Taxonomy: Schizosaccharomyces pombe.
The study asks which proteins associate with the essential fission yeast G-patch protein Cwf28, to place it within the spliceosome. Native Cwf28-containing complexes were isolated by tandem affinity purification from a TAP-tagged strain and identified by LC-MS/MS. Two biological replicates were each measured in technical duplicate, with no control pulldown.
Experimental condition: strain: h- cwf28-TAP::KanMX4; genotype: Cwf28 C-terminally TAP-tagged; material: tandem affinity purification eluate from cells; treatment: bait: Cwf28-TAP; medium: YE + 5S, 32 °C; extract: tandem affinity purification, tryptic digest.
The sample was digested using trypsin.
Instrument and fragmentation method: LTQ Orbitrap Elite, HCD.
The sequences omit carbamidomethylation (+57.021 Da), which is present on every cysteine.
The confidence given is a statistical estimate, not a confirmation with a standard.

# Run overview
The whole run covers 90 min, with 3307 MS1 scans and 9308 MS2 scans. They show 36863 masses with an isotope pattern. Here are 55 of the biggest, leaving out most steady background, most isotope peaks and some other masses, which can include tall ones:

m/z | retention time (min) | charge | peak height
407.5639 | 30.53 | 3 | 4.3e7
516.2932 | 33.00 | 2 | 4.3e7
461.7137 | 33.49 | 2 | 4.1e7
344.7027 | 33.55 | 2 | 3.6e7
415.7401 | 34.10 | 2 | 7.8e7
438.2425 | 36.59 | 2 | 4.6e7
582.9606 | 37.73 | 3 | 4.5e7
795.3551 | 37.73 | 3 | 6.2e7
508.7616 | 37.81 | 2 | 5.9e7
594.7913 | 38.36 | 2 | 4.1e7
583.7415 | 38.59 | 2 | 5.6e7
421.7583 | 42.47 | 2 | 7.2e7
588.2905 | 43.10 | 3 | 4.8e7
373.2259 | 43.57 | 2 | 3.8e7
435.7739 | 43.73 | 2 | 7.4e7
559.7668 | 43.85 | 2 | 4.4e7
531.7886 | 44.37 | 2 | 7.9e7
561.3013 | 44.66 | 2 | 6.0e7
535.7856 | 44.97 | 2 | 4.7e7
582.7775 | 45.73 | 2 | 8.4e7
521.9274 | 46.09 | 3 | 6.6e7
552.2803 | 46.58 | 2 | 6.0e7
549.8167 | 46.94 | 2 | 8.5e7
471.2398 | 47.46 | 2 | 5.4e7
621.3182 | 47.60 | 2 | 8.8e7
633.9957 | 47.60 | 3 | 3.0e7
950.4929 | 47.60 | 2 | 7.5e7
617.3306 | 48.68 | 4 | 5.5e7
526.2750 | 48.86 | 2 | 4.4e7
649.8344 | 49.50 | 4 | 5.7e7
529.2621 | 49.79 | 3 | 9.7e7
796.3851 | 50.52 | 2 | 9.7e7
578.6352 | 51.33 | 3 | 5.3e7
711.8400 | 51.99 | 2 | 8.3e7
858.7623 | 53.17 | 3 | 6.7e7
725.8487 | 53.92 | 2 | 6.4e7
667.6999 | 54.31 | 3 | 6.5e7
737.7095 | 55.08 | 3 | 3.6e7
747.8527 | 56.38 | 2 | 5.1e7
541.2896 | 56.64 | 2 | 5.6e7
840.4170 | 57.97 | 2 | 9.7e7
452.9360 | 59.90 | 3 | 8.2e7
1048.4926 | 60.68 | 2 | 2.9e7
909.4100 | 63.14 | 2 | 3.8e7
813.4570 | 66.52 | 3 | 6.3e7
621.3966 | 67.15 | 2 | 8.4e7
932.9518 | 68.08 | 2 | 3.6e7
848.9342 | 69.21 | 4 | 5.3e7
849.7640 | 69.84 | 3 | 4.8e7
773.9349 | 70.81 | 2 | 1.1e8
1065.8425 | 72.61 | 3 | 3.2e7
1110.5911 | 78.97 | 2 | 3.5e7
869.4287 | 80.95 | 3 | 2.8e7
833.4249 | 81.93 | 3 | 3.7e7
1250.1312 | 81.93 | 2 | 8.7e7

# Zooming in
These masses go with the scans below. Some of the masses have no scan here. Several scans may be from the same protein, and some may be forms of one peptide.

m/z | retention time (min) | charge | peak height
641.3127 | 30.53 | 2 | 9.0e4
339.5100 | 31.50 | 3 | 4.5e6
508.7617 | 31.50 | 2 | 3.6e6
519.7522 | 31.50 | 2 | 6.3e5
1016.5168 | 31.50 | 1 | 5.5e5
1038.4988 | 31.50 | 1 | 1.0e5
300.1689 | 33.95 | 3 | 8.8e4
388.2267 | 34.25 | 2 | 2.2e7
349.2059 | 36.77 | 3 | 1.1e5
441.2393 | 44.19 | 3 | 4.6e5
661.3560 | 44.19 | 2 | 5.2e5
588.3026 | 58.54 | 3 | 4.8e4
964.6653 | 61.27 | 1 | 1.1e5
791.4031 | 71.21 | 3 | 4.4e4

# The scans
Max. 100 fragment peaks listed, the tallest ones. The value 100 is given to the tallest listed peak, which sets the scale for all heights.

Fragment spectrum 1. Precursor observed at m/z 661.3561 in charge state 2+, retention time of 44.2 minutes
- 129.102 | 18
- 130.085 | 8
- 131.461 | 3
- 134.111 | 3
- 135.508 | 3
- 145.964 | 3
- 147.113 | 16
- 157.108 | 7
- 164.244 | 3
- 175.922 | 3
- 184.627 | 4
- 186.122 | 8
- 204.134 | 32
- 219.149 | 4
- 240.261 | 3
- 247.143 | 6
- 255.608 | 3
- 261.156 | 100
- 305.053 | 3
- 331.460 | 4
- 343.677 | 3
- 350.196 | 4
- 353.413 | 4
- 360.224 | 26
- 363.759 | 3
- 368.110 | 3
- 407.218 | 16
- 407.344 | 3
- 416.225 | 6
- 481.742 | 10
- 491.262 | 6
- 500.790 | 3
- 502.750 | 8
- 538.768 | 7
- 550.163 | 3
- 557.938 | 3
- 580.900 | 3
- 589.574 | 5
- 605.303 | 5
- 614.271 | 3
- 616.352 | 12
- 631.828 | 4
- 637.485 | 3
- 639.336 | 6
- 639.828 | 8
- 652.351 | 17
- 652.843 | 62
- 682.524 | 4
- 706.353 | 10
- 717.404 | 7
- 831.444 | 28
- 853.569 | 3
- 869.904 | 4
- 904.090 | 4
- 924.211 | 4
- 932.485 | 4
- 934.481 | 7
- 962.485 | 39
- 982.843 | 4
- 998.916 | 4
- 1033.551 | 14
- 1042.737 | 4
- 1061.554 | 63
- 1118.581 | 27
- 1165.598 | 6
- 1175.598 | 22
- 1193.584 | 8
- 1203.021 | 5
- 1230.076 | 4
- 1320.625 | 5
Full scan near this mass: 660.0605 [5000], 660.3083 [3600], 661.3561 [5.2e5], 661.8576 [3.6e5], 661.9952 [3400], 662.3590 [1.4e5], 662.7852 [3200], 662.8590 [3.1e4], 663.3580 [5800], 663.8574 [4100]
Interpretation: RFVNVTNMVGGK
Estimated confidence: secure, 99%
Competing matches: -
Source protein: Small ribosomal subunit protein eS30A (rps3001, P0CT62)
Peak labels:
mz,ion
147.11,y1
204.13,y2
261.16,y3
360.22,y4
491.26,y5
605.30,y6
706.35,y7
1165.60,y11
616.35,b5
717.40,b6
831.44,b7
416.23,b7^2+
962.49,b8
481.74,b8^2+
1061.55,b9
1118.58,b10
1175.60,b11
129.10,y1-H2O
130.09,y1-NH3
186.12,y2-H2O
350.20,b6-H2O^2+
407.22,b7-H2O^2+
652.35,p-H2O^2+
652.84,p-NH3^2+
219.15,FV-CO internal
247.14,FV internal

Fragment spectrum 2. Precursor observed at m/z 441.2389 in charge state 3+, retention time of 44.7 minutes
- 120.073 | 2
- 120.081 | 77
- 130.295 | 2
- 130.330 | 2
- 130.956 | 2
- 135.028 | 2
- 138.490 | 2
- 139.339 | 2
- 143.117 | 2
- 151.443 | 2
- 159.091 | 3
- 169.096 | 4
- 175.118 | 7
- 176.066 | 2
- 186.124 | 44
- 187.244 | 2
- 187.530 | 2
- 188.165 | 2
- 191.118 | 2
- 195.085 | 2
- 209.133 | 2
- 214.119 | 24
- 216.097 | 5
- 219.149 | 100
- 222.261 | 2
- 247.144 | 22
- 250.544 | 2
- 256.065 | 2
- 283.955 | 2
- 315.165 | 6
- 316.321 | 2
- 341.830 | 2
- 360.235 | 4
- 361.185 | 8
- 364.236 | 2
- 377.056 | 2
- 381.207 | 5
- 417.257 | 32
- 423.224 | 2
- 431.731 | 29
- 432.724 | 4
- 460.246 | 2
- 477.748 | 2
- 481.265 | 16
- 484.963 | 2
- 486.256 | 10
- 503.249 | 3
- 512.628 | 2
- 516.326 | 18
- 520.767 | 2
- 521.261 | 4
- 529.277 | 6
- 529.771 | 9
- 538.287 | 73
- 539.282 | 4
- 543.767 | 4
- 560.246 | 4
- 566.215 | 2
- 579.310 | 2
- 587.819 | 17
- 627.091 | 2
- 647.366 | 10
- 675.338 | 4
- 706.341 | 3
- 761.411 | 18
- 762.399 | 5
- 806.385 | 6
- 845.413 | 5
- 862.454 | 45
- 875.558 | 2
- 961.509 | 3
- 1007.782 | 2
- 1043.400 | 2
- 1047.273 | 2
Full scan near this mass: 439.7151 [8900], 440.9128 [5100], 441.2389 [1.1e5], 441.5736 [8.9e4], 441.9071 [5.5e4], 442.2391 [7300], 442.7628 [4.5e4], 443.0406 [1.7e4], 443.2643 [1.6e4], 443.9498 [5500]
Interpretation: FVNVTNMVGGKR
Estimated confidence: secure, 99%
Competing matches: -
Source protein: Small ribosomal subunit protein eS30A (rps3001, P0CT62)
Peak labels:
mz,ion
175.12,y1
360.24,y3
417.26,y4
209.13,y4^2+
516.33,y5
647.37,y6
761.41,y7
381.21,y7^2+
862.45,y8
431.73,y8^2+
481.27,y9^2+
538.29,y10^2+
587.82,y11^2+
247.14,b2
361.19,b3
675.34,b6
806.39,b7
529.28,y10-H2O^2+
529.77,y10-NH3^2+
579.31,y11-NH3^2+
219.15,a2
186.12,GK internal
214.12,VN internal
216.10,TN internal
315.17,NVT internal
120.08,imm(F)

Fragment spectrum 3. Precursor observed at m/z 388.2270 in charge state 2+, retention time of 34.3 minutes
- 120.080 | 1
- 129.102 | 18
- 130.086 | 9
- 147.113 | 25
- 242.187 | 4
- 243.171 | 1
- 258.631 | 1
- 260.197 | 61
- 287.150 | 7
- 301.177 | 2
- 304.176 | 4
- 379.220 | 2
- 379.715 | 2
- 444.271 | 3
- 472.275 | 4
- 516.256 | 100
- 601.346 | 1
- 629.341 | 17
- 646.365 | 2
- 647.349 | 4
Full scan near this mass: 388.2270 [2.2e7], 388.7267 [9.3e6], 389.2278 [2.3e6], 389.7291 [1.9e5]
Interpretation: no peptide assigned

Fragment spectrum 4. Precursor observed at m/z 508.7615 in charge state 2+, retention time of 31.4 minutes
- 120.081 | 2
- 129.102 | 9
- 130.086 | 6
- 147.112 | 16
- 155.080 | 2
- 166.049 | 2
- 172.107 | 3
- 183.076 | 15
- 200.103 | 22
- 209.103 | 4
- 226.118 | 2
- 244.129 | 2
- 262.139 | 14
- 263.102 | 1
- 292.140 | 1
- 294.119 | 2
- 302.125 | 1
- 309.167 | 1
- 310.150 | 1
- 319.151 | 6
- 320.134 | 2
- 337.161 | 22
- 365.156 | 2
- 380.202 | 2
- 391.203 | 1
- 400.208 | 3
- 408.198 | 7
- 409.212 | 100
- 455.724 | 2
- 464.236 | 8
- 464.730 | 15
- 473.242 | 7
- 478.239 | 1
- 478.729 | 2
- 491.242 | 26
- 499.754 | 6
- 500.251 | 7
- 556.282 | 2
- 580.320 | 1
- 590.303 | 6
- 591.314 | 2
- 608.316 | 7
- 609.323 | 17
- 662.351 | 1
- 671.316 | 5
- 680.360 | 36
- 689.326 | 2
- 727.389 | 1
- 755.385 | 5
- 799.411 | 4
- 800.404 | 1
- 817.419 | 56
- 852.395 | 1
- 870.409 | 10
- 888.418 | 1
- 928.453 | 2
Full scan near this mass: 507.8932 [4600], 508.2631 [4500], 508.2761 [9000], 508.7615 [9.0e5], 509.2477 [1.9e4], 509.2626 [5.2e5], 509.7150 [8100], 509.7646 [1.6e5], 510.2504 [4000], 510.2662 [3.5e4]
Interpretation: AQHATVFDK
Estimated confidence: secure, 99%
Competing matches: -
Source protein: Small ribosomal subunit protein eS25A (rps2502, P79009) (or a close relative)
Peak labels:
mz,ion
147.11,y1
262.14,y2
609.32,y5
680.36,y6
817.42,y7
473.24,y8^2+
200.10,b2
337.16,b3
408.20,b4
608.32,b6
755.39,b7
870.41,b8
129.10,y1-H2O
130.09,y1-NH3
244.13,y2-H2O
591.31,y5-H2O
662.35,y6-H2O
799.41,y7-H2O
400.21,y7-H2O^2+
928.45,y8-NH3
464.24,y8-H2O^2+
464.73,y8-NH3^2+
183.08,b2-NH3
319.15,b3-H2O
320.13,b3-NH3
590.30,b6-H2O
852.40,b8-H2O
172.11,a2
309.17,a3
380.20,a4
580.32,a6
727.39,a7
499.75,p-H2O^2+
500.25,p-NH3^2+
209.10,HA internal
263.10,FD internal
292.14,HAT-H2O internal
310.15,HAT internal
120.08,imm(F)

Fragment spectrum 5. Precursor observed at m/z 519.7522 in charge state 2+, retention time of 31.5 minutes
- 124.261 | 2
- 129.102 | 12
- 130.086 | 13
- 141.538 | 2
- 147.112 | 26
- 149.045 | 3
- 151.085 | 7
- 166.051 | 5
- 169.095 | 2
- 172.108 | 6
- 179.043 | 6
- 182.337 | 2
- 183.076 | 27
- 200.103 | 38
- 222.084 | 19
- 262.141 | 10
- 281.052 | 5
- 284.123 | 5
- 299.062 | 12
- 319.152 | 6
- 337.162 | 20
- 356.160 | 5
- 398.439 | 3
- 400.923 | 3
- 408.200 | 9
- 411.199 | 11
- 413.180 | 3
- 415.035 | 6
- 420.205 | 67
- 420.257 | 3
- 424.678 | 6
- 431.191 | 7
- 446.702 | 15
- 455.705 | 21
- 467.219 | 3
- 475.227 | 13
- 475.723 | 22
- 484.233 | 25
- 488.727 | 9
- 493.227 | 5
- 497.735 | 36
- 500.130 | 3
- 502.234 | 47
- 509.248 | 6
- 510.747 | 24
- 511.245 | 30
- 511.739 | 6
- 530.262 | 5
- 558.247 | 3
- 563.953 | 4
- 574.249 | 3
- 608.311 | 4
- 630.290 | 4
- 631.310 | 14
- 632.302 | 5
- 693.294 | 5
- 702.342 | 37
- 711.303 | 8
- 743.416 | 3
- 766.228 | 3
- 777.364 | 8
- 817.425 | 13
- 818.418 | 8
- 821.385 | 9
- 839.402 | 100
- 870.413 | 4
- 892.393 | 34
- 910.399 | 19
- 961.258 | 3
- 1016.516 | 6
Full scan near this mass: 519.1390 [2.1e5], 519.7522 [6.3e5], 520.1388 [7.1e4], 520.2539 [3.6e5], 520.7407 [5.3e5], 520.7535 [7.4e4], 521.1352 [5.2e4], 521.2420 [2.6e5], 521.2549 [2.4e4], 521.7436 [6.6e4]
Against scan 4, the neutral mass is about 21.98 Da heavier. The peaks in common include that scan's b2, b3, b4, b6 and y1. Shifted by that mass: that scan's b8 to 892.39, y2 to 284.12, y5 to 631.31, y6 to 702.34, y7 to 839.40.
Interpretation: AQHATVFDK + a sodium ion in place of a proton (+21.982 Da) (site open)
Estimated confidence: probable, 90%
Competing matches: -
Source protein: Small ribosomal subunit protein eS25A (rps2502, P79009) (or a close relative)
Peak labels:
mz,ion
147.11,y1
284.12,y2
431.19,y3
530.26,y4
631.31,y5
702.34,y6
839.40,y7
420.21,y7^2+
484.23,y8^2+
200.10,b2
337.16,b3
408.20,b4
509.25,b5
608.31,b6
892.39,b8
446.70,b8^2+
129.10,y1-H2O
130.09,y1-NH3
413.18,y3-H2O
821.39,y7-H2O
411.20,y7-H2O^2+
475.23,y8-H2O^2+
475.72,y8-NH3^2+
183.08,b2-NH3
319.15,b3-H2O
172.11,a2
510.75,p-H2O^2+
511.25,p-NH3^2+

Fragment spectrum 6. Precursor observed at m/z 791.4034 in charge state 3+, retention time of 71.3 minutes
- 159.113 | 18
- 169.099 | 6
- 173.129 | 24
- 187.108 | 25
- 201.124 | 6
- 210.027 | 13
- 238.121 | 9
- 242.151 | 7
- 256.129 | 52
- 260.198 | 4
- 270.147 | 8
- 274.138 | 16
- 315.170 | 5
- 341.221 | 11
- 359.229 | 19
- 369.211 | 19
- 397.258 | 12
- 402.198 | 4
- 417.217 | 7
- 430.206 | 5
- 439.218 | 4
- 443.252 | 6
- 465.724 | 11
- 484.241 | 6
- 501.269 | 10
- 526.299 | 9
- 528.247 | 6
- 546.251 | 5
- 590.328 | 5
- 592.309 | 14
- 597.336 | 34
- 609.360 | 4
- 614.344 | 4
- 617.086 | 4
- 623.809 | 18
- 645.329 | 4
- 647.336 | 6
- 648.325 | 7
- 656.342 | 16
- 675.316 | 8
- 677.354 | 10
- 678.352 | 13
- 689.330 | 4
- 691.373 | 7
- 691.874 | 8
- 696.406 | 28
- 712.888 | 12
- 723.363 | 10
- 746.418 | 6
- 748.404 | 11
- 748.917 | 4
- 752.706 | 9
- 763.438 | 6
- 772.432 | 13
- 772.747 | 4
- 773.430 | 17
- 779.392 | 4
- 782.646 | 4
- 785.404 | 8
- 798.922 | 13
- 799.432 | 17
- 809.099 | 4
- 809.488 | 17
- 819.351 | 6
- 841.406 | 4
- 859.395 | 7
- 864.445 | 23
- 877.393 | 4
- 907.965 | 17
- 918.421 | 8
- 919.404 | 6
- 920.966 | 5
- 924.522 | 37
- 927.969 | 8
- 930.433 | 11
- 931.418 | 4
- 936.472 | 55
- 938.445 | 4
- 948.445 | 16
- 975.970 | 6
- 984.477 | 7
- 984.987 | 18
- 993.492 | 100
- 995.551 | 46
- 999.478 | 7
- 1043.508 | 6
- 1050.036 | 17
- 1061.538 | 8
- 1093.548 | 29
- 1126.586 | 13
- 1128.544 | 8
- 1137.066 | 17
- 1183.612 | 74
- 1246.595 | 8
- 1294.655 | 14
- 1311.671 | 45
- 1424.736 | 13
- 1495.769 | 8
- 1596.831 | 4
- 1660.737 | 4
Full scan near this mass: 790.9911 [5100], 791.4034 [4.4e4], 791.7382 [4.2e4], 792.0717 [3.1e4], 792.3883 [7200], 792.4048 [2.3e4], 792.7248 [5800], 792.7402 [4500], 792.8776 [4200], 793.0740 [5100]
Interpretation: VSSINGSMTAIQGMADLVAEHLK
Estimated confidence: secure, 99%
Competing matches: -
Source protein: Ferrochelatase, mitochondrial (hem15, O59786)
Peak labels:
mz,ion
260.20,y2
397.26,y3
526.30,y4
597.34,y5
696.41,y6
809.49,y7
924.52,y8
995.55,y9
1126.59,y10
1183.61,y11
592.31,y11^2+
1311.67,y12
656.34,y12^2+
1424.74,y13
712.89,y13^2+
1495.77,y14
748.40,y14^2+
1596.83,y15
798.92,y15^2+
864.45,y16^2+
907.97,y17^2+
936.47,y18^2+
993.49,y19^2+
1050.04,y20^2+
1093.55,y21^2+
1137.07,y22^2+
187.11,b2
274.14,b3
501.27,b5
645.33,b7
877.39,b9
948.45,b10
1061.54,b11
1246.60,b13
1294.66,y12-NH3
647.34,y12-H2O^2+
927.97,y18-NH3^2+
984.48,y19-H2O^2+
984.99,y19-NH3^2+
1128.54,y22-NH3^2+
169.10,b2-H2O
256.13,b3-H2O
369.21,b4-H2O
484.24,b5-NH3
859.40,b9-H2O
930.43,b10-H2O
931.42,b10-NH3
1043.51,b11-H2O
159.11,a2
785.40,p-H2O^3+
173.13,SI-CO internal
201.12,SI internal
242.15,IQ internal
402.20,SSIN internal
417.22,MTAI internal

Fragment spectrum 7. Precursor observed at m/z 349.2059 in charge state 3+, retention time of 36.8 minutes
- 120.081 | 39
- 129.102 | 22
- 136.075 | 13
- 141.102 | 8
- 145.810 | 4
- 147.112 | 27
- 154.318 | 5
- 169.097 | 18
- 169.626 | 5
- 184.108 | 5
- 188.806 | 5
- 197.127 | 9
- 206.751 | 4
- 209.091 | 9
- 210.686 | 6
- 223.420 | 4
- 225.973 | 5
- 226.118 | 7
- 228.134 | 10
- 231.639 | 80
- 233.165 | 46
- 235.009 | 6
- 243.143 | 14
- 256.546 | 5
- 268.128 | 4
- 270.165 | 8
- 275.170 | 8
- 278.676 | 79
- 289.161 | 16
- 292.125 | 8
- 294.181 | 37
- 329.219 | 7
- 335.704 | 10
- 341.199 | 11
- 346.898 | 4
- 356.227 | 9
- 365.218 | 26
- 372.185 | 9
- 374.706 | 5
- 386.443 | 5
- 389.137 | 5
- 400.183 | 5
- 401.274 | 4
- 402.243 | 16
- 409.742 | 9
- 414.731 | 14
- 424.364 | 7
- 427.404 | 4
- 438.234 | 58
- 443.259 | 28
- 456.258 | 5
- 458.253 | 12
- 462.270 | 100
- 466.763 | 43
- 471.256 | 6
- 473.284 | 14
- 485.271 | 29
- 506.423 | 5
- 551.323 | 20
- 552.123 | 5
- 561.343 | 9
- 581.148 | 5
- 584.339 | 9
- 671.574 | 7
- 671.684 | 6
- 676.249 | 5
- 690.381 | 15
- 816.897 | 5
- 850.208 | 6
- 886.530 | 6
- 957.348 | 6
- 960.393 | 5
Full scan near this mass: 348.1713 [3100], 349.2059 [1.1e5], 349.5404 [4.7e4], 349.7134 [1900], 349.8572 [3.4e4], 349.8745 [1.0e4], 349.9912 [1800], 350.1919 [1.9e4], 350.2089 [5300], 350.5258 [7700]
Interpretation: INKEVPAFK
Estimated confidence: secure, 99%
Competing matches: -
Source protein: Small ribosomal subunit protein eS25A (rps2502, P79009) (or a close relative)
Peak labels:
mz,ion
147.11,y1
294.18,y2
365.22,y3
462.27,y4
231.64,y4^2+
561.34,y5
690.38,y6
409.74,y7^2+
466.76,y8^2+
228.13,b2
356.23,b3
485.27,b4
584.34,b5
341.20,b6^2+
129.10,y1-H2O
458.25,y8-NH3^2+
141.10,PA-CO internal
169.10,PA internal
197.13,VP internal
243.14,NK internal
372.19,NKE internal
471.26,NKEV internal
120.08,imm(F)

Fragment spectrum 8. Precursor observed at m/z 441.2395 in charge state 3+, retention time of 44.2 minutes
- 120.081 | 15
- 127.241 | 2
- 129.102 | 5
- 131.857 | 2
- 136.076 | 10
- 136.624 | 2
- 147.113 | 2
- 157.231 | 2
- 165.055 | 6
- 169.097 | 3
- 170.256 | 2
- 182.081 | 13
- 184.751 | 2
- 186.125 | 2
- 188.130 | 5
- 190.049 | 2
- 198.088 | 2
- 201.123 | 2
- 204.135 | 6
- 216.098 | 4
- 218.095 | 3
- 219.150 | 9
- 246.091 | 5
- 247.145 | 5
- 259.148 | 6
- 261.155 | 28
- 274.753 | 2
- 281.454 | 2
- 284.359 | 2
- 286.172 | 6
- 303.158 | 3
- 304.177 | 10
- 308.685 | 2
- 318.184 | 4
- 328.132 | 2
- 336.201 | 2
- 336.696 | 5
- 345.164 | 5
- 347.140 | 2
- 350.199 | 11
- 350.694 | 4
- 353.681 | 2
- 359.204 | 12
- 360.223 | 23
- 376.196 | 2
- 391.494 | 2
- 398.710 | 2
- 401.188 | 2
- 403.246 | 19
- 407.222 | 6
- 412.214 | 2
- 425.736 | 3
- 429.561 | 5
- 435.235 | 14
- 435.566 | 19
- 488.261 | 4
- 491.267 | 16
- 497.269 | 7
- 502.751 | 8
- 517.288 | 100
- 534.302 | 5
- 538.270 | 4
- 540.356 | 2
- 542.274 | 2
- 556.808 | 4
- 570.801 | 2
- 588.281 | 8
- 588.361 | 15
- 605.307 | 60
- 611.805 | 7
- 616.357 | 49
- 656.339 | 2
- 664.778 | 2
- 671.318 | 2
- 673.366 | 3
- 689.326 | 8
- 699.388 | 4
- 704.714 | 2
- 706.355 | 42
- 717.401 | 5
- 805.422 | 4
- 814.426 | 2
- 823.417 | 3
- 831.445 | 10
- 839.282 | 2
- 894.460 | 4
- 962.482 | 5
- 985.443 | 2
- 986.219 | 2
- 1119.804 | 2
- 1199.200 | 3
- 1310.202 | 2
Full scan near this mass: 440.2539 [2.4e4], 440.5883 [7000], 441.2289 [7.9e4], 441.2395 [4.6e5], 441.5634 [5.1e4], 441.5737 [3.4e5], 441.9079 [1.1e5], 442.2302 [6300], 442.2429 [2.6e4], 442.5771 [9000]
The same neutral mass as scan 1, at another charge and at about the same time. Recurring here: that scan's b8, y1, y2, y3, y4, y5, y6 and y7.
Interpretation: RFVNVTNMVGGK
Estimated confidence: secure, 99%
Competing matches: -
Source protein: Small ribosomal subunit protein eS30A (rps3001, P0CT62)
Peak labels:
mz,ion
147.11,y1
204.14,y2
261.16,y3
360.22,y4
491.27,y5
605.31,y6
303.16,y6^2+
706.36,y7
353.68,y7^2+
805.42,y8
304.18,b2
403.25,b3
517.29,b4
259.15,b4^2+
616.36,b5
308.69,b5^2+
717.40,b6
359.20,b6^2+
831.45,b7
962.48,b8
129.10,y1-H2O
186.13,y2-H2O
588.28,y6-NH3
689.33,y7-NH3
345.16,y7-NH3^2+
699.39,b6-H2O
350.20,b6-H2O^2+
350.69,b6-NH3^2+
814.43,b7-NH3
407.22,b7-H2O^2+
588.36,a5
435.24,p-H2O^3+
435.57,p-NH3^3+
198.09,TN-H2O internal
201.12,VT internal
216.10,TN internal
218.10,NM-CO internal
219.15,FV-CO internal
246.09,NM internal
247.15,FV internal
347.14,TNM internal
120.08,imm(F)

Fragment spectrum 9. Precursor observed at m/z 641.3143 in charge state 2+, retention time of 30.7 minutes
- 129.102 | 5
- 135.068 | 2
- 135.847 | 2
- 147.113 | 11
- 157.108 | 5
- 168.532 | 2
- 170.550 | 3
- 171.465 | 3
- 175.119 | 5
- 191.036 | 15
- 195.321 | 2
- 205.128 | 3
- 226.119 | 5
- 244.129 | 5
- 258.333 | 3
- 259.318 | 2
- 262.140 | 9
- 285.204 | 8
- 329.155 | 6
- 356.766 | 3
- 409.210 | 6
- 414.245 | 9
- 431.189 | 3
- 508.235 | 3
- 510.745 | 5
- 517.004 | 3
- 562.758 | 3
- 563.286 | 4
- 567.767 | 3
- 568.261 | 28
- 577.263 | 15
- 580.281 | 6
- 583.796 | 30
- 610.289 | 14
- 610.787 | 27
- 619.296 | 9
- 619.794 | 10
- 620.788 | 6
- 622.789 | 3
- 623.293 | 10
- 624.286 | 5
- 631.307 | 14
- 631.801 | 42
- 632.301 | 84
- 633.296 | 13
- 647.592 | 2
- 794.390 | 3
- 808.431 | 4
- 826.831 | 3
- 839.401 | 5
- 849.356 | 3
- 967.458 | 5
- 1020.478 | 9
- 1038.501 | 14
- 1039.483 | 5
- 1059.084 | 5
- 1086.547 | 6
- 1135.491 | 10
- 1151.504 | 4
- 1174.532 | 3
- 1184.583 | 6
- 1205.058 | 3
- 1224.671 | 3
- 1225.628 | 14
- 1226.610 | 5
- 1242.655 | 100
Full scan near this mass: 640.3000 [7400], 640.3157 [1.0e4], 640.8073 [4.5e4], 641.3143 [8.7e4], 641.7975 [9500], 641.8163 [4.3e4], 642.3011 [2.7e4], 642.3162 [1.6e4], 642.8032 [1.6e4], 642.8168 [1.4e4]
Relative to scan 5, this peptide measures about 243.12 Da heavier. The peaks in common include scan 5's y1, y3, y5 and y7. Moved by the same mass, divided by the ion's charge: that scan's b3 to 580.28 (b5 here), b8^2+ to 568.26 (b10^2+ here).
Interpretation: DKAQHATVFDK and a sodium ion in place of a proton (+21.982 Da), position not fixed by the fragments
Estimated confidence: probable, 90%
Competing matches: -
Source protein: Small ribosomal subunit protein eS25A (rps2502, P79009) (or a close relative)
Peak labels:
mz,ion
147.11,y1
431.19,y3
631.31,y5
839.40,y7
967.46,y8
1038.50,y9
583.80,y10^2+
244.13,b2
580.28,b5
568.26,b10^2+
129.10,y1-H2O
1020.48,y9-H2O
510.75,y9-H2O^2+
226.12,b2-H2O
632.30,p-H2O^2+

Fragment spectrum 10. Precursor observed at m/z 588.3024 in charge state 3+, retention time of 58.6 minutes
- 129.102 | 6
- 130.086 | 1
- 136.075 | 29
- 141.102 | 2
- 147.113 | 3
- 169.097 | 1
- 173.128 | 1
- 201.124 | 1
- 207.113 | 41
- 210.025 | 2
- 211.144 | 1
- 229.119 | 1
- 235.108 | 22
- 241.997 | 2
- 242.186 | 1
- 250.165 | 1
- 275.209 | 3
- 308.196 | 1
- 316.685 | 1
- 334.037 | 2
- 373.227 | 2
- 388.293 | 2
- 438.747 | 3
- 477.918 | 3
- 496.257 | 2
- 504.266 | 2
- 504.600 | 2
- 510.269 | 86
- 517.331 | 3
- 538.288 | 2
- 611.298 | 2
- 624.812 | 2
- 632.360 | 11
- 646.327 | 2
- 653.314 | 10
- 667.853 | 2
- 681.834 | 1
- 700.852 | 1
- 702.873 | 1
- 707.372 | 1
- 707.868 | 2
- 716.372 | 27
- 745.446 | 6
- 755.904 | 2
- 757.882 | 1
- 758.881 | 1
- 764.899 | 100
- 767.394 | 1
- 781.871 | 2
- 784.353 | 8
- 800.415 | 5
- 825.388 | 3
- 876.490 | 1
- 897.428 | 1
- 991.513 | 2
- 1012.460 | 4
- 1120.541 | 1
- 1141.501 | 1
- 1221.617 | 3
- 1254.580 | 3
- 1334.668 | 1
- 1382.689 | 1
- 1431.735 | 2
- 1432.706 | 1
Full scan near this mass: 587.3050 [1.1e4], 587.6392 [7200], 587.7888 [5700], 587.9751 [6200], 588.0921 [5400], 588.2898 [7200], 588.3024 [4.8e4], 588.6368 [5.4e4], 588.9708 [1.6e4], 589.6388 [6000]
Interpretation: YAPPLTEDMLDELKK
Estimated confidence: secure, 99%
Competing matches: -
Source protein: Ferrochelatase, mitochondrial (hem15, O59786)
Peak labels:
mz,ion
147.11,y1
275.21,y2
388.29,y3
517.33,y4
632.36,y5
316.69,y5^2+
745.45,y6
373.23,y6^2+
876.49,y7
438.75,y7^2+
991.51,y8
496.26,y8^2+
1120.54,y9
1221.62,y10
611.30,y10^2+
1334.67,y11
667.85,y11^2+
1431.74,y12
716.37,y12^2+
477.92,y12^3+
764.90,y13^2+
510.27,y13^3+
800.42,y14^2+
235.11,b2
129.10,y1-H2O
130.09,y1-NH3
250.17,y4-H2O^2+
707.37,y12-H2O^2+
707.87,y12-NH3^2+
755.90,y13-H2O^2+
207.11,a2
141.10,AP-CO internal
169.10,AP internal
201.12,LD-CO internal
211.14,PL internal
229.12,LD internal
242.19,LK internal
308.20,PPL internal
538.29,PPLTE internal
653.31,PPLTED internal
136.08,imm(Y)

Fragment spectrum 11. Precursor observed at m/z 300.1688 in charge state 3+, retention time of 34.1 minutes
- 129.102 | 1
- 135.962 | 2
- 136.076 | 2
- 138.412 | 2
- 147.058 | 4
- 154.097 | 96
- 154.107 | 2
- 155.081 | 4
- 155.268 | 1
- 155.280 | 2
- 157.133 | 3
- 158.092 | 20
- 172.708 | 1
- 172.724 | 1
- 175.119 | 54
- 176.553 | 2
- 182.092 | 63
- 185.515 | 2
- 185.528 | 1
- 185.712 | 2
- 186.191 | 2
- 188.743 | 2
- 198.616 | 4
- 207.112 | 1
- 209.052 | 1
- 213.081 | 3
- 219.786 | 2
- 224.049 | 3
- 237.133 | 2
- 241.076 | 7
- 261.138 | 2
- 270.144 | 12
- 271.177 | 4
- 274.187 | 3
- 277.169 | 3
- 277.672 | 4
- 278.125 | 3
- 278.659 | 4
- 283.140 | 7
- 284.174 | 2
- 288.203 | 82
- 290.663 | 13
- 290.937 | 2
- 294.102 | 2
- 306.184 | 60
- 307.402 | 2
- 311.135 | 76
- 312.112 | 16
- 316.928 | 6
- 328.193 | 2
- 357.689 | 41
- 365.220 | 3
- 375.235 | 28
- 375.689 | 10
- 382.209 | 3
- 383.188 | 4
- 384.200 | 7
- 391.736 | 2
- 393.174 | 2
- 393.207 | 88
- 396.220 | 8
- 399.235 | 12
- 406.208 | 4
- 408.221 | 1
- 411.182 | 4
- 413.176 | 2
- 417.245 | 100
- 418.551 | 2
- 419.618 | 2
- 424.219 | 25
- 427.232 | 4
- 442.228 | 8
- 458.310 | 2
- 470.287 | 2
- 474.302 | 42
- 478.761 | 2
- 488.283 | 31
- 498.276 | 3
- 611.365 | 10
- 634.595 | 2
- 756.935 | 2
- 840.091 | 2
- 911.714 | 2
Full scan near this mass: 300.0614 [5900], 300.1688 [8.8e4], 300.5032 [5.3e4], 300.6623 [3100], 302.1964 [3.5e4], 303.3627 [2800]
Interpretation: no peptide assigned

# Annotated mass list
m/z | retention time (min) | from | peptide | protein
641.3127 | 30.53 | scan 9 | DKAQHATVFDK and a sodium ion in place of a proton (+21.982 Da), position not fixed by the fragments | rps2502 (or a close relative)
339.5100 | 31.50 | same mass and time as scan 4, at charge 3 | AQHATVFDK | rps2502 (or a close relative)
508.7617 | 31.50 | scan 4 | AQHATVFDK | rps2502 (or a close relative)
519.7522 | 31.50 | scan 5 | AQHATVFDK, carrying a sodium ion in place of a proton (+21.982 Da) at an undetermined site | rps2502 (or a close relative)
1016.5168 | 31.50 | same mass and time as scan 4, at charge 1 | AQHATVFDK | rps2502 (or a close relative)
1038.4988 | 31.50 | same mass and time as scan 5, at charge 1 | AQHATVFDK and a sodium ion in place of a proton (+21.982 Da), position not fixed by the fragments | rps2502 (or a close relative)
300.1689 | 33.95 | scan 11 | unassigned | -
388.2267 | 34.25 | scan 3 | unassigned | -
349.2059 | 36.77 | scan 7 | INKEVPAFK | rps2502 (or a close relative)
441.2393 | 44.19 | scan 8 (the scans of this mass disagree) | RFVNVTNMVGGK | rps3001
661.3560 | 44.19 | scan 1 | RFVNVTNMVGGK | rps3001
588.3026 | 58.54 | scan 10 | YAPPLTEDMLDELKK | hem15
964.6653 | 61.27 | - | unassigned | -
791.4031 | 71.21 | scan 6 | VSSINGSMTAIQGMADLVAEHLK | hem15

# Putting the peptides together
- Scans 1, 2 and 8: 2 peptides of Small ribosomal subunit protein eS30A (rps3001, P0CT62). These scans cover residues 43-55 of its 61 residues.
- Scans 4, 5, 7 and 9: 3 peptides of Small ribosomal subunit protein eS25A (rps2502, P79009). These scans cover residues 14-24 and 30-38 of its 89 residues. Each could also come from a close relative.
- Scans 6 and 10: 2 peptides of Ferrochelatase, mitochondrial (hem15, O59786). These scans cover residues 169-183 and 370-392 of its 423 residues.